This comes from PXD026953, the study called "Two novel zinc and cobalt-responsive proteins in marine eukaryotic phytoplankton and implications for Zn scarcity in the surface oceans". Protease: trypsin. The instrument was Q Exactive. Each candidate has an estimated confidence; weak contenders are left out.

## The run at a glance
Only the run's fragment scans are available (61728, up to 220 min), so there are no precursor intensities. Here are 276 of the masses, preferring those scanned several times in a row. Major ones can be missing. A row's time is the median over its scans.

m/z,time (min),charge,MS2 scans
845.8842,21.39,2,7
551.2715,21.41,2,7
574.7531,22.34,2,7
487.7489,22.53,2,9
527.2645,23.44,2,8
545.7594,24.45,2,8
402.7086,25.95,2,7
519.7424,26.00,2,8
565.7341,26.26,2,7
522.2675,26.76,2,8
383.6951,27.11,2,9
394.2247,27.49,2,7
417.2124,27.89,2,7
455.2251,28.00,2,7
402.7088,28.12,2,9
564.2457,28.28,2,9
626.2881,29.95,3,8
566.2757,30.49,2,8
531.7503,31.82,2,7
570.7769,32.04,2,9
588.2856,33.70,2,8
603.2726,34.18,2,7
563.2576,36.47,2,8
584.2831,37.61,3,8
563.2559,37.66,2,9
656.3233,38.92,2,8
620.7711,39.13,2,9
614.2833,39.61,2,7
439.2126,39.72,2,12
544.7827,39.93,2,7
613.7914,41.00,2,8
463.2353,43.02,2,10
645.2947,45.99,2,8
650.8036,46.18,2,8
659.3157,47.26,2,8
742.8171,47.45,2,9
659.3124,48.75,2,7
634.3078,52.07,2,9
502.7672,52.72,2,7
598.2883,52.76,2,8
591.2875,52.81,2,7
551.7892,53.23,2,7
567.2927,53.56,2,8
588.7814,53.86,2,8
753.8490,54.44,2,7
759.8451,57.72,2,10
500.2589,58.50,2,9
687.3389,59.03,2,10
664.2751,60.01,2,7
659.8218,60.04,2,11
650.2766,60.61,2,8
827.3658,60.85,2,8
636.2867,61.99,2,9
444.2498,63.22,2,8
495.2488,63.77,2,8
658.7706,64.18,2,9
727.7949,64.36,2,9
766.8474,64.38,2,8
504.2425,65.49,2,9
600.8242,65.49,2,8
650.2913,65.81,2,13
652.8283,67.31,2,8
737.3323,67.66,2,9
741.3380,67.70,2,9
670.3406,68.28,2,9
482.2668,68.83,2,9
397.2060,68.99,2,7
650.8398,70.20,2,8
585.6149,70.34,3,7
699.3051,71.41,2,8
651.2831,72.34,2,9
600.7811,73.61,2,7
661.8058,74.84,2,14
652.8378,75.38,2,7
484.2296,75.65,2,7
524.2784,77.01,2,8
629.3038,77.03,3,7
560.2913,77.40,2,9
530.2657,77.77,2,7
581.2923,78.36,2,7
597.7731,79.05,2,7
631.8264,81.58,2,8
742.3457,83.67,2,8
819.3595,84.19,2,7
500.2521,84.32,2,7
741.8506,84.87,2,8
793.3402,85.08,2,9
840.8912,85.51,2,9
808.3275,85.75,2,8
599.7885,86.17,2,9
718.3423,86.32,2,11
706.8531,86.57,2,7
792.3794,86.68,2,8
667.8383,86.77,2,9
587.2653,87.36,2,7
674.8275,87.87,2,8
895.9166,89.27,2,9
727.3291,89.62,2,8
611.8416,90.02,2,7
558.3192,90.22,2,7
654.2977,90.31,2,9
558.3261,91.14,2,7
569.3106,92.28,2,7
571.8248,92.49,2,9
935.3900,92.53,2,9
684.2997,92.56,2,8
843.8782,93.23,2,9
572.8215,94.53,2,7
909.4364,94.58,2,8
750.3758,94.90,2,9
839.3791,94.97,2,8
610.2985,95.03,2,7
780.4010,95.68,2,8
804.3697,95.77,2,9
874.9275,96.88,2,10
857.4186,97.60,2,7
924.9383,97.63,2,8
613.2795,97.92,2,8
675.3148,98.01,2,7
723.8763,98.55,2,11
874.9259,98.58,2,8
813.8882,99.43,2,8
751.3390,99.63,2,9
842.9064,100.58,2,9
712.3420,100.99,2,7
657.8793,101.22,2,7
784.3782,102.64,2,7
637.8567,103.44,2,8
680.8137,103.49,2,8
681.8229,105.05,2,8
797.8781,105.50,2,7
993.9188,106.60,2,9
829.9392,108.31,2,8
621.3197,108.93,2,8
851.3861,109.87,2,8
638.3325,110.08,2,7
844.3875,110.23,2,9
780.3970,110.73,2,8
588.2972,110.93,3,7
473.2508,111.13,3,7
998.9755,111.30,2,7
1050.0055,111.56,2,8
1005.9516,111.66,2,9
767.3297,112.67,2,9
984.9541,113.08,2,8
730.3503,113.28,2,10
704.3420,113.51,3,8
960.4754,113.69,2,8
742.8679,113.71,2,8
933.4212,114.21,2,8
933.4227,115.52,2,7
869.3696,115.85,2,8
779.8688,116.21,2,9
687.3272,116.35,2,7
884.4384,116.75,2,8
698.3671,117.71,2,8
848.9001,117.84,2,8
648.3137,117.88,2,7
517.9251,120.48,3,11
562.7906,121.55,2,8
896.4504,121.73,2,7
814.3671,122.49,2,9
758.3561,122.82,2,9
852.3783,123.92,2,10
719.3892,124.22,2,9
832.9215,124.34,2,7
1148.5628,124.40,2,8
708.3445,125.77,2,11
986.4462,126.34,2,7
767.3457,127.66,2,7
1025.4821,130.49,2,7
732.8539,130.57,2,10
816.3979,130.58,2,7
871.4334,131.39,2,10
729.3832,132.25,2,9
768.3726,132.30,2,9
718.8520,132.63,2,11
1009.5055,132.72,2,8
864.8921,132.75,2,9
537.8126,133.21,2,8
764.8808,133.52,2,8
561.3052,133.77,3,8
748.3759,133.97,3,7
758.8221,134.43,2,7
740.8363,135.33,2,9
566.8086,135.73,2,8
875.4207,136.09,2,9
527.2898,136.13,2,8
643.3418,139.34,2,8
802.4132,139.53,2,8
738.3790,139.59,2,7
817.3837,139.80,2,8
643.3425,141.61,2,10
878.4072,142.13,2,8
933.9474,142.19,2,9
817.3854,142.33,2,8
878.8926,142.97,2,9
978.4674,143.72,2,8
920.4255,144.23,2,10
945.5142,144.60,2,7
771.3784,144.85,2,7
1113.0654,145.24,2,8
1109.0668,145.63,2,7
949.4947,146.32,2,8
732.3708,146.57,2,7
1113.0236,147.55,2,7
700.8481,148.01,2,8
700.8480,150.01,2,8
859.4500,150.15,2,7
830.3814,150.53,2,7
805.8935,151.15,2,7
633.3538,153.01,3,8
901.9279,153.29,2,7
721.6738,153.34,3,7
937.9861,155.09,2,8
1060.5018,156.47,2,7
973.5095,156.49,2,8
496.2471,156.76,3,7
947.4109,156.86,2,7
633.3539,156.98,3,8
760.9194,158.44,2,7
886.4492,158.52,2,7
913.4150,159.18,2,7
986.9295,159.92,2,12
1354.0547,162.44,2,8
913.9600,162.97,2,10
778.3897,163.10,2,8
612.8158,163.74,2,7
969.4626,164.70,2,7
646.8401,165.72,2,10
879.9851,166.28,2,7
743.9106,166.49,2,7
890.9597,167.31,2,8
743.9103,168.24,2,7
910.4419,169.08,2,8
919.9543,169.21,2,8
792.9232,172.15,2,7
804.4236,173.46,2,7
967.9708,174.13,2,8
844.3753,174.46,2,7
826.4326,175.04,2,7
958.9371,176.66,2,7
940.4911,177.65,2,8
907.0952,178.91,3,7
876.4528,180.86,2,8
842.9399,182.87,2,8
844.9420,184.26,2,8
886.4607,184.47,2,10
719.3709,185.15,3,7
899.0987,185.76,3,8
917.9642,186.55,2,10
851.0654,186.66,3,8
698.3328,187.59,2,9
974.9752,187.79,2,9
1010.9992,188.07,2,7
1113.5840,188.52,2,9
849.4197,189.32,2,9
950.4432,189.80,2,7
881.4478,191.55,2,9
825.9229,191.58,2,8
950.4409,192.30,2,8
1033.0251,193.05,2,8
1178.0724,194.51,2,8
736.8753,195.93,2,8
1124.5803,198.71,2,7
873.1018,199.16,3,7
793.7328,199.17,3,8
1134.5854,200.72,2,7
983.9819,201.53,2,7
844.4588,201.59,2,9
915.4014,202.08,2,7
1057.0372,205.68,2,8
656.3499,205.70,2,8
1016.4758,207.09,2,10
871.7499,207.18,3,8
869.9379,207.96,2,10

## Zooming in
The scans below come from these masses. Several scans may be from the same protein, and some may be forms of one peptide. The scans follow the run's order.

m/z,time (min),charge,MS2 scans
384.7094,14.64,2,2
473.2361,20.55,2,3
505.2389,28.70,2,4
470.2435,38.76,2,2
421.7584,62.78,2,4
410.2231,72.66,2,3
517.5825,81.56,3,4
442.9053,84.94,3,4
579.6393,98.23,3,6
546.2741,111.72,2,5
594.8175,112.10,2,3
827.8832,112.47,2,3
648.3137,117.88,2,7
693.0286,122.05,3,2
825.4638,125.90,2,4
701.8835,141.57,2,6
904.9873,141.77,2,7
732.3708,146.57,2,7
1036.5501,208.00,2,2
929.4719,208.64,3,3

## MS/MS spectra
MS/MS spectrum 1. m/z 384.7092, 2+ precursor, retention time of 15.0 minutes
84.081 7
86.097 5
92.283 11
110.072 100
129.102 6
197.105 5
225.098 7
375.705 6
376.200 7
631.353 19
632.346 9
Fragment matches: {"y7": 631.353, "b2 +HS": 225.098, "a2": 197.105, "prec-H2O 2+": 375.705, "prec-NH3 2+": 376.200, "imm L/I": 86.097, "imm H": 110.072}
Putative peptide: HSAGAGIR 60%

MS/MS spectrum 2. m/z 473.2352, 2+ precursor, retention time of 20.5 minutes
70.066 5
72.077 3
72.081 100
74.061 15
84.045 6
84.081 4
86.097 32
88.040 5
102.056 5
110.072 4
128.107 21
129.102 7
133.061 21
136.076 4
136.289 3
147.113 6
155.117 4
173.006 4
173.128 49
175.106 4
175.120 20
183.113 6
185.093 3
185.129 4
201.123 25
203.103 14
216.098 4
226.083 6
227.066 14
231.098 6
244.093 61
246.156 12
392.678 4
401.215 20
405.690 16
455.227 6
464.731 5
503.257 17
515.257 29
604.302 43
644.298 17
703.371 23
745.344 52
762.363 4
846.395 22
Fragment matches: {"y1 +R": 175.120, "y3 +PE": 401.215, "y4 +N": 515.257, "y5 +E": 644.298, "y6 +T": 745.344, "y7 +T": 846.395, "b2 +VT": 201.123, "b2-H2O": 183.113, "a2": 173.128, "prec-NH3 2+": 464.731, "int(TT-CO)": 175.106, "int(TT-H2O)": 185.093, "int(TT)": 203.103, "int(EN-CO)": 216.098, "int(EN-H2O)": 226.083, "int(TE)": 231.098, "int(EN)": 244.093, "imm P": 70.066, "imm V": 72.081, "imm T": 74.061, "imm E-H2O": 84.045, "imm E": 102.056}
Putative peptide: VTTENPER 99%

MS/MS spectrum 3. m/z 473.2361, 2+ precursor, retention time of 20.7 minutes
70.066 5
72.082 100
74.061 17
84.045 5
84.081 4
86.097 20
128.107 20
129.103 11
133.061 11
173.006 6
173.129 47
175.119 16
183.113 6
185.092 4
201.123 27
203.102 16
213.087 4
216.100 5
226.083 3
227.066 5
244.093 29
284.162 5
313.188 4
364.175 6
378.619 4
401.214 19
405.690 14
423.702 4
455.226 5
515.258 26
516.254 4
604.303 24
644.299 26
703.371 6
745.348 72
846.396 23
Same precursor as scan 2 and at about the same time. Recurring here: scan 2's b2, y1, y3, y4, y5, y6 and y7.
Fragment matches: {"y1 +R": 175.119, "y3 +PE": 401.214, "y4 +N": 515.258, "y5 +E": 644.299, "y6 +T": 745.348, "y7 +T": 846.396, "y7 2+": 423.702, "b2 +VT": 201.123, "y6-H2O 2+": 364.175, "b2-H2O": 183.113, "b3-H2O": 284.162, "a2": 173.129, "int(TT-H2O)": 185.092, "int(TT)": 203.102, "int(EN-CO)": 216.100, "int(EN-H2O)": 226.083, "int(EN)": 244.093, "imm P": 70.066, "imm V": 72.082, "imm T": 74.061, "imm E-H2O": 84.045}
Putative peptide: VTTENPER 99%

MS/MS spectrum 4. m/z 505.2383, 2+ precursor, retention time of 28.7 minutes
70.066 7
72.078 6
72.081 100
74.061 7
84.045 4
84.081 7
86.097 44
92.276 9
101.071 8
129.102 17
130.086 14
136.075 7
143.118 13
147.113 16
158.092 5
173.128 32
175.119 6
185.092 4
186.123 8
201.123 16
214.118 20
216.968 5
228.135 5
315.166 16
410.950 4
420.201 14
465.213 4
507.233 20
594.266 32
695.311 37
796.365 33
Fragment matches: {"y1 +R": 175.119, "y4 +GGM": 420.201, "y5 +S": 507.233, "y6 +S": 594.266, "y7 +T": 695.311, "y8 +T": 796.365, "b3 +GGV": 214.118, "b4 +T": 315.166, "y1-NH3": 158.092, "a3": 186.123, "int(VT-CO)": 173.128, "int(VT)": 201.123, "imm V": 72.081, "imm T": 74.061}
Putative peptide: GGVTTSSGGMR 99%

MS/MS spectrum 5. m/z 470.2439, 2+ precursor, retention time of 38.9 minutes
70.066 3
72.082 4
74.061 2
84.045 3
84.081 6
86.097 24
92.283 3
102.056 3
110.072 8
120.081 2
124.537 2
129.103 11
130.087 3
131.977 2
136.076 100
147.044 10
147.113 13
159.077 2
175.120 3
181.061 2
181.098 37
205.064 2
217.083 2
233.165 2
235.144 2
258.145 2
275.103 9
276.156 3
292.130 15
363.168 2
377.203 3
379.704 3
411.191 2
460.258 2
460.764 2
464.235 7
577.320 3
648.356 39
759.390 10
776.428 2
Fragment matches: {"y1 +K": 147.113, "y2 +E": 276.156, "y3 +T": 377.203, "y4 +S": 464.235, "y5 +L": 577.320, "y6 +A": 648.356, "b2 +YQ": 292.130, "b3 +A": 363.168, "y1-H2O": 129.103, "y1-NH3": 130.087, "y2-H2O": 258.145, "y7-NH3": 759.390, "y7-H2O 2+": 379.704, "b2-NH3": 275.103, "imm T": 74.061, "imm E-H2O": 84.045, "imm K-NH3": 84.081, "imm L/I": 86.097, "imm E": 102.056, "imm Y": 136.076}
Putative peptide: YQALSTEK 99%

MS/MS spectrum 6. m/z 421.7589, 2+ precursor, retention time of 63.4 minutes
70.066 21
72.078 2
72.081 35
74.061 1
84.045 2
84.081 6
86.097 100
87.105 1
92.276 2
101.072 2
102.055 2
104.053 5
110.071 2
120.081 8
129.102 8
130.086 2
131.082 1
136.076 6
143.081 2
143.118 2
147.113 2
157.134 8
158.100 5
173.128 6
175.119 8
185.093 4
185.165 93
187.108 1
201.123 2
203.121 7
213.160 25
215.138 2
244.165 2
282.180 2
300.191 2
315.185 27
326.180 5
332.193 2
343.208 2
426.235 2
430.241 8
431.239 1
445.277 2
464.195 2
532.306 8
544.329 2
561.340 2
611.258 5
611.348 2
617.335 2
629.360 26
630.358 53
Fragment matches: {"y1 +R": 175.119, "y3 +PA": 343.208, "y4 +S": 430.241, "y6 +SI": 630.358, "b2 +LV": 213.160, "b3 +S": 300.191, "y3-NH3": 326.180, "b3-H2O": 282.180, "a2": 185.165, "int(SI-CO)": 173.128, "int(SP)": 185.093, "int(VS)": 187.108, "int(SI)": 201.123, "imm P": 70.066, "imm V": 72.081, "imm L/I": 86.097}
Putative peptide: LVSISPAR 90%

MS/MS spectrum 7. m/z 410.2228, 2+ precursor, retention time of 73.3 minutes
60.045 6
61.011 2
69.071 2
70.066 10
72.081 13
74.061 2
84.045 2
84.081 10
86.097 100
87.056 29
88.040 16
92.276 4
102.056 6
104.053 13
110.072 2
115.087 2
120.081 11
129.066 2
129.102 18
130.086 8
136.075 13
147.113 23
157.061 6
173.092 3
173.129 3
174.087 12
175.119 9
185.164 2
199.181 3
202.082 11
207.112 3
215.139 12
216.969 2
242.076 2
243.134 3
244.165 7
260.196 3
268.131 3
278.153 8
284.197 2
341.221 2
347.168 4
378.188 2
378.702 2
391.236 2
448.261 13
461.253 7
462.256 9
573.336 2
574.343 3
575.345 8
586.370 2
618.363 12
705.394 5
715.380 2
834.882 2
Fragment matches: {"y1 +K": 147.113, "y2 +M": 278.153, "y3 +L": 391.236, "y4 +G": 448.261, "y6 +GL": 618.363, "y7 +S": 705.394, "b2 +NS": 202.082, "y1-H2O": 129.102, "y1-NH3": 130.086, "b3-NH3": 242.076, "a1": 87.056, "a2": 174.087, "int(LGL)": 284.197, "int(GLGL)": 341.221, "imm S": 60.045, "imm K-NH3": 84.081, "imm L/I": 86.097, "imm M": 104.053}
Putative peptide: NSGLGLMK 99%

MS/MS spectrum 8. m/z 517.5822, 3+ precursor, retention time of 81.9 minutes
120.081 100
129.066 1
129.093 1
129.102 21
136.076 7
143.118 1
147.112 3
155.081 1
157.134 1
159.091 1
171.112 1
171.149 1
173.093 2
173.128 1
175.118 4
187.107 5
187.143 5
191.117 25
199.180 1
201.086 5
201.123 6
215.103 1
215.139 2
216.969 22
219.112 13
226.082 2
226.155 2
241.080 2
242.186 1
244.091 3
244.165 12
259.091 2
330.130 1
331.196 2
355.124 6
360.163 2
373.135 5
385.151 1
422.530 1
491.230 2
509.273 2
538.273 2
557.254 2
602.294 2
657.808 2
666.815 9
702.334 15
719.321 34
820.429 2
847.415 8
Fragment matches: {"y1 +K": 147.112, "y2 +P": 244.165, "y3 +S": 331.196, "y4 +C[Carbamidomethyl]": 491.230, "y6 +PM": 719.321, "y6 2+": 360.163, "y7 +K": 847.415, "y10 2+ +ENL": 602.294, "y11 2+ +E": 666.815, "y12 2+ +A": 702.334, "b2 +FA": 219.112, "y1-H2O": 129.102, "y2-H2O": 226.155, "y11-H2O 2+": 657.808, "a2": 191.117, "int(AE-CO)": 173.093, "int(AE)": 201.086, "int(EN-H2O)": 226.082, "int(EE-H2O)": 241.080, "int(LK)": 242.186, "int(EN)": 244.091, "int(EE)": 259.091, "int(AEE)": 330.130, "int(EEN-H2O)": 355.124, "int(EEN)": 373.135, "imm F": 120.081}
Putative peptide: FAEENLKPMC[Carbamidomethyl]SPK 99%

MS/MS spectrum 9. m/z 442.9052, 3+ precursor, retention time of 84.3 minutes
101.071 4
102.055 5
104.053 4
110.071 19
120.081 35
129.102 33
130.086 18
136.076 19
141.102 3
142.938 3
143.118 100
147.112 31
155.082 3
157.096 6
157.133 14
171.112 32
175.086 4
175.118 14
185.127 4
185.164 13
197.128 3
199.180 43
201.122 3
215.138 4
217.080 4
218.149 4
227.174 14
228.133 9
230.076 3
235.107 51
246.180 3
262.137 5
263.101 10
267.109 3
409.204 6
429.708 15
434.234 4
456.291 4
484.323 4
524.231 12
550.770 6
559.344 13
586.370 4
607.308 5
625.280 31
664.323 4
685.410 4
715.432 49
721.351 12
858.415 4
Fragment matches: {"y1 +K": 147.112, "y2 +A": 218.149, "y6": 664.323, "y7 +G": 721.351, "y8 +H": 858.415, "y8 2+": 429.708, "y10 2+ +LE": 550.770, "y11 2+ +L": 607.308, "b2 +IL": 227.174, "y1-H2O": 129.102, "y1-NH3": 130.086, "y2-NH3": 201.122, "a2": 199.180, "imm E": 102.055, "imm H": 110.071, "imm Y": 136.076}
Putative peptide: ILLEHGPEGYAK 99%

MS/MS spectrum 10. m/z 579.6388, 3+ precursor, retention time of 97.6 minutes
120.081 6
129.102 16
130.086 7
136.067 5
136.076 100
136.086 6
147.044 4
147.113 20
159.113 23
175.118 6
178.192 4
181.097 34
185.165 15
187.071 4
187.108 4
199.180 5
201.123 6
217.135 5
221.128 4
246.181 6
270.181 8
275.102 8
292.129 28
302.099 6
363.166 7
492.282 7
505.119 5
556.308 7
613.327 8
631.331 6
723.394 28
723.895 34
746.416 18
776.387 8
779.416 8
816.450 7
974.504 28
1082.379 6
Against scan 5, this peptide measures about 797.42 Da heavier. The peaks in common include that scan's b2, b3 and y1.
Fragment matches: {"y1 +K": 147.113, "y2 +V": 246.181, "y3 2+ +A": 159.113, "y8": 816.450, "y12 2+": 631.331, "y14 2+ +AL": 723.394, "b2 +YQ": 292.129, "b3 +A": 363.166, "y1-H2O": 129.102, "y1-NH3": 130.086, "b2-NH3": 275.102, "int(LS)": 201.123, "imm Y": 136.076, "y14 2+ M+1": 723.895}
Putative peptide: YQALSTEKDEAIAAVK 90%

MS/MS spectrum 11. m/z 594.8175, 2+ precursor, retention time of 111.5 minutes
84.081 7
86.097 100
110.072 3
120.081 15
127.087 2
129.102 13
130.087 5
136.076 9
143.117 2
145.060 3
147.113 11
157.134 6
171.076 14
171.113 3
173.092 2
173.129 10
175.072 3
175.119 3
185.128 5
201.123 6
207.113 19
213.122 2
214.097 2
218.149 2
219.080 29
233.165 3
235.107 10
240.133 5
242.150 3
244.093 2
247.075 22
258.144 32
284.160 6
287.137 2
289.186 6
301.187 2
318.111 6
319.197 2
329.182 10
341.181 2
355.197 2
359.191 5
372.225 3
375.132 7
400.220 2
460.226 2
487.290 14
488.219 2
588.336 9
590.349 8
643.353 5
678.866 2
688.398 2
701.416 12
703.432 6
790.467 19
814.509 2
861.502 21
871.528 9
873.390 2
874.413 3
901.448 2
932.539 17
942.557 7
Fragment matches: {"y1 +K": 147.113, "y3 +AT": 319.197, "y5 +PA": 487.290, "y6 +T": 588.336, "y7 +L": 701.416, "y8 +L": 814.509, "y9 +G": 871.528, "y10 +A": 942.557, "b2 +DM": 247.075, "b3 +A": 318.111, "b4 +G": 375.132, "b5 +L": 488.219, "y1-H2O": 129.102, "y1-NH3": 130.087, "y3-H2O": 301.187, "y4-H2O": 372.225, "a2": 219.080, "a5": 460.226, "int(GL-CO)": 143.117, "int(GL)": 171.113, "int(AT)": 173.092, "int(PAA)": 240.133, "int(AGL)": 242.150, "int(TPAA)": 341.181, "imm K-NH3": 84.081, "imm L/I": 86.097}
Putative peptide: DMAGLLTPAATK 99%

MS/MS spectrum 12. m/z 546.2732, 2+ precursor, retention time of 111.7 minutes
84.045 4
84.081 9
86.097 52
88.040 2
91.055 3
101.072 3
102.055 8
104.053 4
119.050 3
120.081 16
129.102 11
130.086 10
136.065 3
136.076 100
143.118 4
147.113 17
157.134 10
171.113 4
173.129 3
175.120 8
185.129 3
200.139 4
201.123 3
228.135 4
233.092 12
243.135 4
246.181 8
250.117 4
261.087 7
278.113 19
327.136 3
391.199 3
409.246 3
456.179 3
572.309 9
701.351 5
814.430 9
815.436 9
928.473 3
Fragment matches: {"y1 +K": 147.113, "y2 +V": 246.181, "y3 +Y": 409.246, "y4 +Y": 572.309, "y5 +E": 701.351, "y6 +L": 814.430, "y7 +N": 928.473, "b2 +YN": 278.113, "b3 +L": 391.199, "y1-H2O": 129.102, "y1-NH3": 130.086, "b2-NH3": 261.087, "a2": 250.117, "int(NL-CO)": 200.139, "int(NL)": 228.135, "int(LE)": 243.135, "int(YY)": 327.136, "int(EYY)": 456.179, "imm E-H2O": 84.045, "imm K-NH3": 84.081, "imm L/I": 86.097, "imm E": 102.055, "imm Y": 136.076, "y6 M+1": 815.436}
Putative peptide: YNLEYYVK 99%

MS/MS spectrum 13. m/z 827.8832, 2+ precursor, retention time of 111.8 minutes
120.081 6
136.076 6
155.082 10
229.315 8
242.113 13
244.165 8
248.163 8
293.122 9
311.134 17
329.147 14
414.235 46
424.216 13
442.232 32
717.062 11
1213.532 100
Fragment matches: {"y2 +TK": 248.163, "y10": 1213.532, "b2 +PG": 155.082, "b3 +S": 242.113, "b4 +S": 329.147, "b5 +L": 442.232, "b4-H2O": 311.134, "b5-H2O": 424.216, "a5": 414.235, "imm F": 120.081, "imm Y": 136.076}
Putative peptide: PGSSLPDYNFEEATK 90%

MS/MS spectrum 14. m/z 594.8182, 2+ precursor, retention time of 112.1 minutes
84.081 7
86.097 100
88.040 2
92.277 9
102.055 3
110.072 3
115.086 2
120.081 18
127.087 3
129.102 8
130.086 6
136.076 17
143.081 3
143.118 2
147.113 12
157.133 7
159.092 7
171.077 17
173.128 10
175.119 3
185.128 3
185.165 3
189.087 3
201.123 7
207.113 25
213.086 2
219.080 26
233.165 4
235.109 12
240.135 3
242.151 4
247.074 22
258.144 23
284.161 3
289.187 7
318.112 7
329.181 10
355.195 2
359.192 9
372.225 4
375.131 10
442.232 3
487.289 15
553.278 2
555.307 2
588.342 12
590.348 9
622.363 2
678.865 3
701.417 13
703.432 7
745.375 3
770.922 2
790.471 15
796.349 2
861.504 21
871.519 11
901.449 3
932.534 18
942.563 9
Same precursor as scan 11. Shared peaks include scan 11's b3, b4, y1, y5, y6, y7, y9 and y10.
Fragment matches: {"y1 +K": 147.113, "y5": 487.289, "y6 +T": 588.342, "y7 +L": 701.417, "y9 +GL": 871.519, "y10 +A": 942.563, "b2 +DM": 247.074, "b3 +A": 318.112, "b4 +G": 375.131, "y1-H2O": 129.102, "y1-NH3": 130.086, "y4-H2O": 372.225, "a1": 88.040, "a2": 219.080, "int(AA-CO)": 115.086, "int(AA)": 143.081, "int(PAA)": 240.135, "int(AGL)": 242.151, "imm K-NH3": 84.081, "imm L/I": 86.097}
Putative peptide: DMAGLLTPAATK 99%

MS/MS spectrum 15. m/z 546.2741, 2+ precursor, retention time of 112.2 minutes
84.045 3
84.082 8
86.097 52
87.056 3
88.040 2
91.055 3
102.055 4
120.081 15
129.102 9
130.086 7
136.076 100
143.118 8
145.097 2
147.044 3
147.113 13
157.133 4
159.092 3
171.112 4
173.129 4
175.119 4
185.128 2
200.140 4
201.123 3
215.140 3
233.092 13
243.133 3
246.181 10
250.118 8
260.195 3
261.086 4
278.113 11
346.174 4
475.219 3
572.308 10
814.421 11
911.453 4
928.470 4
Same precursor as scan 12. Recurring here: scan 12's b2, y1, y2, y4 and y7.
Fragment matches: {"y1 +K": 147.113, "y2 +V": 246.181, "y4 +YY": 572.308, "y7 +NLE": 928.470, "b2 +YN": 278.113, "y1-H2O": 129.102, "y1-NH3": 130.086, "y7-NH3": 911.453, "b2-NH3": 261.086, "a2": 250.118, "int(LE-CO)": 215.140, "int(LE)": 243.133, "imm E-H2O": 84.045, "imm K-NH3": 84.082, "imm L/I": 86.097, "imm N": 87.056, "imm E": 102.055, "imm Y": 136.076}
Putative peptide: YNLEYYVK 99%

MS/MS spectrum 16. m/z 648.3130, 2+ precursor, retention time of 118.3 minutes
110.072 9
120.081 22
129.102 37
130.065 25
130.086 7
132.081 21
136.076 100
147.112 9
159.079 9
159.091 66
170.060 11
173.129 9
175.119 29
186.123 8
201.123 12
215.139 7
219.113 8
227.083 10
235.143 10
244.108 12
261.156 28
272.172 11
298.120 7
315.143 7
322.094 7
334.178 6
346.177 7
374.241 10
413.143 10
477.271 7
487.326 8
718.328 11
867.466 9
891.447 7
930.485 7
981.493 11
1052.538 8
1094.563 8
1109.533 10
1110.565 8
Fragment matches: {"y1 +K": 147.112, "y2 +N": 261.156, "y3 +L": 374.241, "y4 +L": 487.326, "y8": 981.493, "y9 +A": 1052.538, "y10 +G": 1109.533, "b2 +WG": 244.108, "b3 +A": 315.143, "y1-H2O": 129.102, "y1-NH3": 130.086, "int(SYLL)": 477.271, "imm Y": 136.076, "imm W": 159.091}
Putative peptide: WGADESYLLNK 90%

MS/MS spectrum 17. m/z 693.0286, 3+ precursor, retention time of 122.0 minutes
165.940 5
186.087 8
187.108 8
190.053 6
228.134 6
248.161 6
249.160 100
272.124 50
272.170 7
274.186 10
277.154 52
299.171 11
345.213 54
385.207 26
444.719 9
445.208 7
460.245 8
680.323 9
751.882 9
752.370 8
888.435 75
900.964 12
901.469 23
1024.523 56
Fragment matches: {"y2 +TK": 248.161, "y3 +P": 345.213, "y4 +D": 460.245, "y10": 1024.523, "y15 2+": 751.882, "y18 2+ +ANL": 900.964, "b2 +YL": 277.154, "b4-NH3": 445.208, "a2": 249.160, "int(AN)": 186.087, "int(NL)": 228.134, "int(LAN)": 299.171, "y18 2+ M+1": 901.469}
Putative peptide: YLANLAVNGHPPELGADPTK 90%

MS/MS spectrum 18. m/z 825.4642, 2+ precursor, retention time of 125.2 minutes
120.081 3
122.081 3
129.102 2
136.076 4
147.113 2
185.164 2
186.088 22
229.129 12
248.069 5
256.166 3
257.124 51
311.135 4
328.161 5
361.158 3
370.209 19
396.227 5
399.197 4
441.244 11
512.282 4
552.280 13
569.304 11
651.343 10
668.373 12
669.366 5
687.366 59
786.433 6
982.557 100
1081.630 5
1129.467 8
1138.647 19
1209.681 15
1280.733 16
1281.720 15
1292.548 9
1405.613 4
Fragment matches: {"y1 +K": 147.113, "y7": 687.366, "y8 +V": 786.433, "y10 +PV": 982.557, "y11 +V": 1081.630, "y12 +G": 1138.647, "y13 +A": 1209.681, "y14 +A": 1280.733, "b2 +NA": 186.088, "b3 +A": 257.124, "b4 +I": 370.209, "b5 +A": 441.244, "b6 +A": 512.282, "b7 +G": 569.304, "b8 +V": 668.373, "y1-H2O": 129.102, "b7-NH3": 552.280, "b8-NH3": 651.343, "a3": 229.129, "int(AAI)": 256.166}
Putative peptide: NAAIAAGVPVVPGSDALK 99%

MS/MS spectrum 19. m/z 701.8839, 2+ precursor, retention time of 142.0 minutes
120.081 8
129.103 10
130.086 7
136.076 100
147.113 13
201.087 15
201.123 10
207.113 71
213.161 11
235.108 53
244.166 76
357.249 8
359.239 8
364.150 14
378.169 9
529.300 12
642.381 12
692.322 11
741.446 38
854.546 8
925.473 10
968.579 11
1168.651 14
Fragment matches: {"y1 +K": 147.113, "y2 +P": 244.166, "y3 +I": 357.249, "y5 +GD": 529.300, "y6 +L": 642.381, "y7 +V": 741.446, "y8 +I": 854.546, "y9 +N": 968.579, "y11 +EA": 1168.651, "b2 +YA": 235.108, "b3 +E": 364.150, "y1-H2O": 129.103, "y1-NH3": 130.086, "a2": 207.113, "int(AE)": 201.087, "int(IV)": 213.161, "imm Y": 136.076}
Putative peptide: YAEANIVLGDIPK 99%

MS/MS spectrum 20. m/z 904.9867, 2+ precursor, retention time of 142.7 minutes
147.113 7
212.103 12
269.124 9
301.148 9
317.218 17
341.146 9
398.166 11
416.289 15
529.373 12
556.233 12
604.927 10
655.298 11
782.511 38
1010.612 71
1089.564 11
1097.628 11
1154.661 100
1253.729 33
Fragment matches: {"y1 +K": 147.113, "y3 +GL": 317.218, "y4 +V": 416.289, "y5 +I": 529.373, "y8 +PGV": 782.511, "y10 +PM": 1010.612, "y11 +S": 1097.628, "y12 +G": 1154.661, "y13 +V": 1253.729, "b6": 556.233, "b7 +V": 655.298, "int(PN)": 212.103, "int(GPN)": 269.124, "int(PNE)": 341.146, "int(GPNE)": 398.166}
Putative peptide: ASGPNEVGSPMPGVIVGLK 99%

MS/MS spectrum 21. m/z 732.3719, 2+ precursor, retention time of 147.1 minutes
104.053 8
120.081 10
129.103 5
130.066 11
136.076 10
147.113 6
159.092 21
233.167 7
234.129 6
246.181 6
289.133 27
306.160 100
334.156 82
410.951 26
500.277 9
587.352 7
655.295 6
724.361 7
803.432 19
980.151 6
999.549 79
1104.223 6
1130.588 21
Fragment matches: {"y1 +K": 147.113, "y2 +V": 246.181, "y5 +QNV": 587.352, "y7 +TD": 803.432, "y9 +PV": 999.549, "y9 2+": 500.277, "y10 +M": 1130.588, "b2 +WF": 334.156, "y1-H2O": 129.103, "a2": 306.160, "imm M": 104.053, "imm F": 120.081, "imm W": 159.092}
Putative peptide: WFMPVTDQNVVK 99%

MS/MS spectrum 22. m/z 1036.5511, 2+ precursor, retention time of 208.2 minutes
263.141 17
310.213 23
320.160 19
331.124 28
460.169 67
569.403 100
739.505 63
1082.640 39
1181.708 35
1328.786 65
Fragment matches: {"y5": 569.403, "y7 +GL": 739.505, "y10 +DEV": 1082.640, "y11 +V": 1181.708, "y12 +F": 1328.786, "b3 +TND": 331.124, "b4 +E": 460.169, "int(LPV)": 310.213}
Putative peptide: TNDEVNAFVDEVGLPVIIK 90%

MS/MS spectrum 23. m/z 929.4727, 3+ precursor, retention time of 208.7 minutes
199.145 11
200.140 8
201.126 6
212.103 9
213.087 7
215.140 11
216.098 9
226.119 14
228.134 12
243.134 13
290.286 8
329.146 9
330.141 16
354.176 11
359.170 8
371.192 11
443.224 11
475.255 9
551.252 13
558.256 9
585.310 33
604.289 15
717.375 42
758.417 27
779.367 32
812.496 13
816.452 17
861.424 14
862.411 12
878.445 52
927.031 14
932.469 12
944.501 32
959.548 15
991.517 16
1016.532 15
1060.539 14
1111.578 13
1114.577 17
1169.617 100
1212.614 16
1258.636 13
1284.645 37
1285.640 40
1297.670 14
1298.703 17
Fragment matches: {"y4": 475.255, "y5 +E": 604.289, "y6 +L": 717.375, "y7 +V": 816.452, "y8 +Q": 944.501, "y10 +PQ": 1169.617, "y10 2+": 585.310, "y11 +D": 1284.645, "b2 +VV": 199.145, "b4 +GD": 371.192, "b10": 1060.539, "y23-H2O 2+": 1285.640, "b12-NH3": 1258.636, "int(NL-CO)": 200.140, "int(DP)": 213.087, "int(LE-CO)": 215.140, "int(SQ)": 216.098, "int(PQ)": 226.119, "int(NL)": 228.134, "int(LE)": 243.134, "int(EQA)": 329.146, "int(SQN)": 330.141, "int(PQQ)": 354.176, "int(SQNL)": 443.224}
Putative peptide: VVGDLAQFMVSQNLDPQQVLEQAEK 90%

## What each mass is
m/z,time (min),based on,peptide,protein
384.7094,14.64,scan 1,HSAGAGIR (uncertain),"Pyruvate carboxylase (B8CE42), if the peptide is right"
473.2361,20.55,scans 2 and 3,VTTENPER,Pyruvate carboxylase (B8CE42)
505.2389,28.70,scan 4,GGVTTSSGGMR,Pyruvate carboxylase (B8CE42)
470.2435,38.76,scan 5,YQALSTEK,Thioredoxin domain-containing protein (B8CCU1)
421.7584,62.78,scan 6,LVSISPAR,Pyruvate carboxylase (B8CE42)
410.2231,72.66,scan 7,NSGLGLMK,Thioredoxin domain-containing protein (B8CCU1)
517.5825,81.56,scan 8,FAEENLKPMC[Carbamidomethyl]SPK,Thioredoxin domain-containing protein (B8CCU1)
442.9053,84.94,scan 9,ILLEHGPEGYAK,Pyruvate carboxylase (B8CE42)
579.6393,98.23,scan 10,YQALSTEKDEAIAAVK,Thioredoxin domain-containing protein (B8CCU1)
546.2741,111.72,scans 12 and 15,YNLEYYVK,Pyruvate carboxylase (B8CE42)
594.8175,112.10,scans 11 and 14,DMAGLLTPAATK,Pyruvate carboxylase (B8CE42)
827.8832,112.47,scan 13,PGSSLPDYNFEEATK,Pyruvate carboxylase (B8CE42)
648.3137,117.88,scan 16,WGADESYLLNK,Pyruvate carboxylase (B8CE42)
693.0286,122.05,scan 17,YLANLAVNGHPPELGADPTK,Pyruvate carboxylase (B8CE42)
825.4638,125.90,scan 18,NAAIAAGVPVVPGSDALK,Pyruvate carboxylase (B8CE42)
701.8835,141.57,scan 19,YAEANIVLGDIPK,Pyruvate carboxylase (B8CE42)
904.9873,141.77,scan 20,ASGPNEVGSPMPGVIVGLK,Pyruvate carboxylase (B8CE42)
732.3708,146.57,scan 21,WFMPVTDQNVVK,Pyruvate carboxylase (B8CE42)
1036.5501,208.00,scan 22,TNDEVNAFVDEVGLPVIIK,Pyruvate carboxylase (B8CE42)
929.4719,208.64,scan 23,VVGDLAQFMVSQNLDPQQVLEQAEK,Pyruvate carboxylase (B8CE42)

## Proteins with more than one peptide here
- Scans 2, 3, 4, 6, 9, 11, 12, 13, 14, 15, 16, 17, 18, 19, 20, 21, 22 and 23: 15 peptides of Pyruvate carboxylase (THAPSDRAFT_269908, B8CE42, Thalassiosira pseudonana). These scans cover residues 38-48, 119-155, 339-346, 466-485, 509-519, 521-532, 695-702, 719-730, 869-881, 888-912, 955-969, 1040-1047, 1063-1074 and 1082-1100 of its 1155 residues. Scan 1 may belong here too.
- Scans 5, 7, 8 and 10: 4 peptides of Thioredoxin domain-containing protein (THAPSDRAFT_24932, B8CCU1, Thalassiosira pseudonana). These scans cover residues 115-127 and 180-203 of its 216 residues.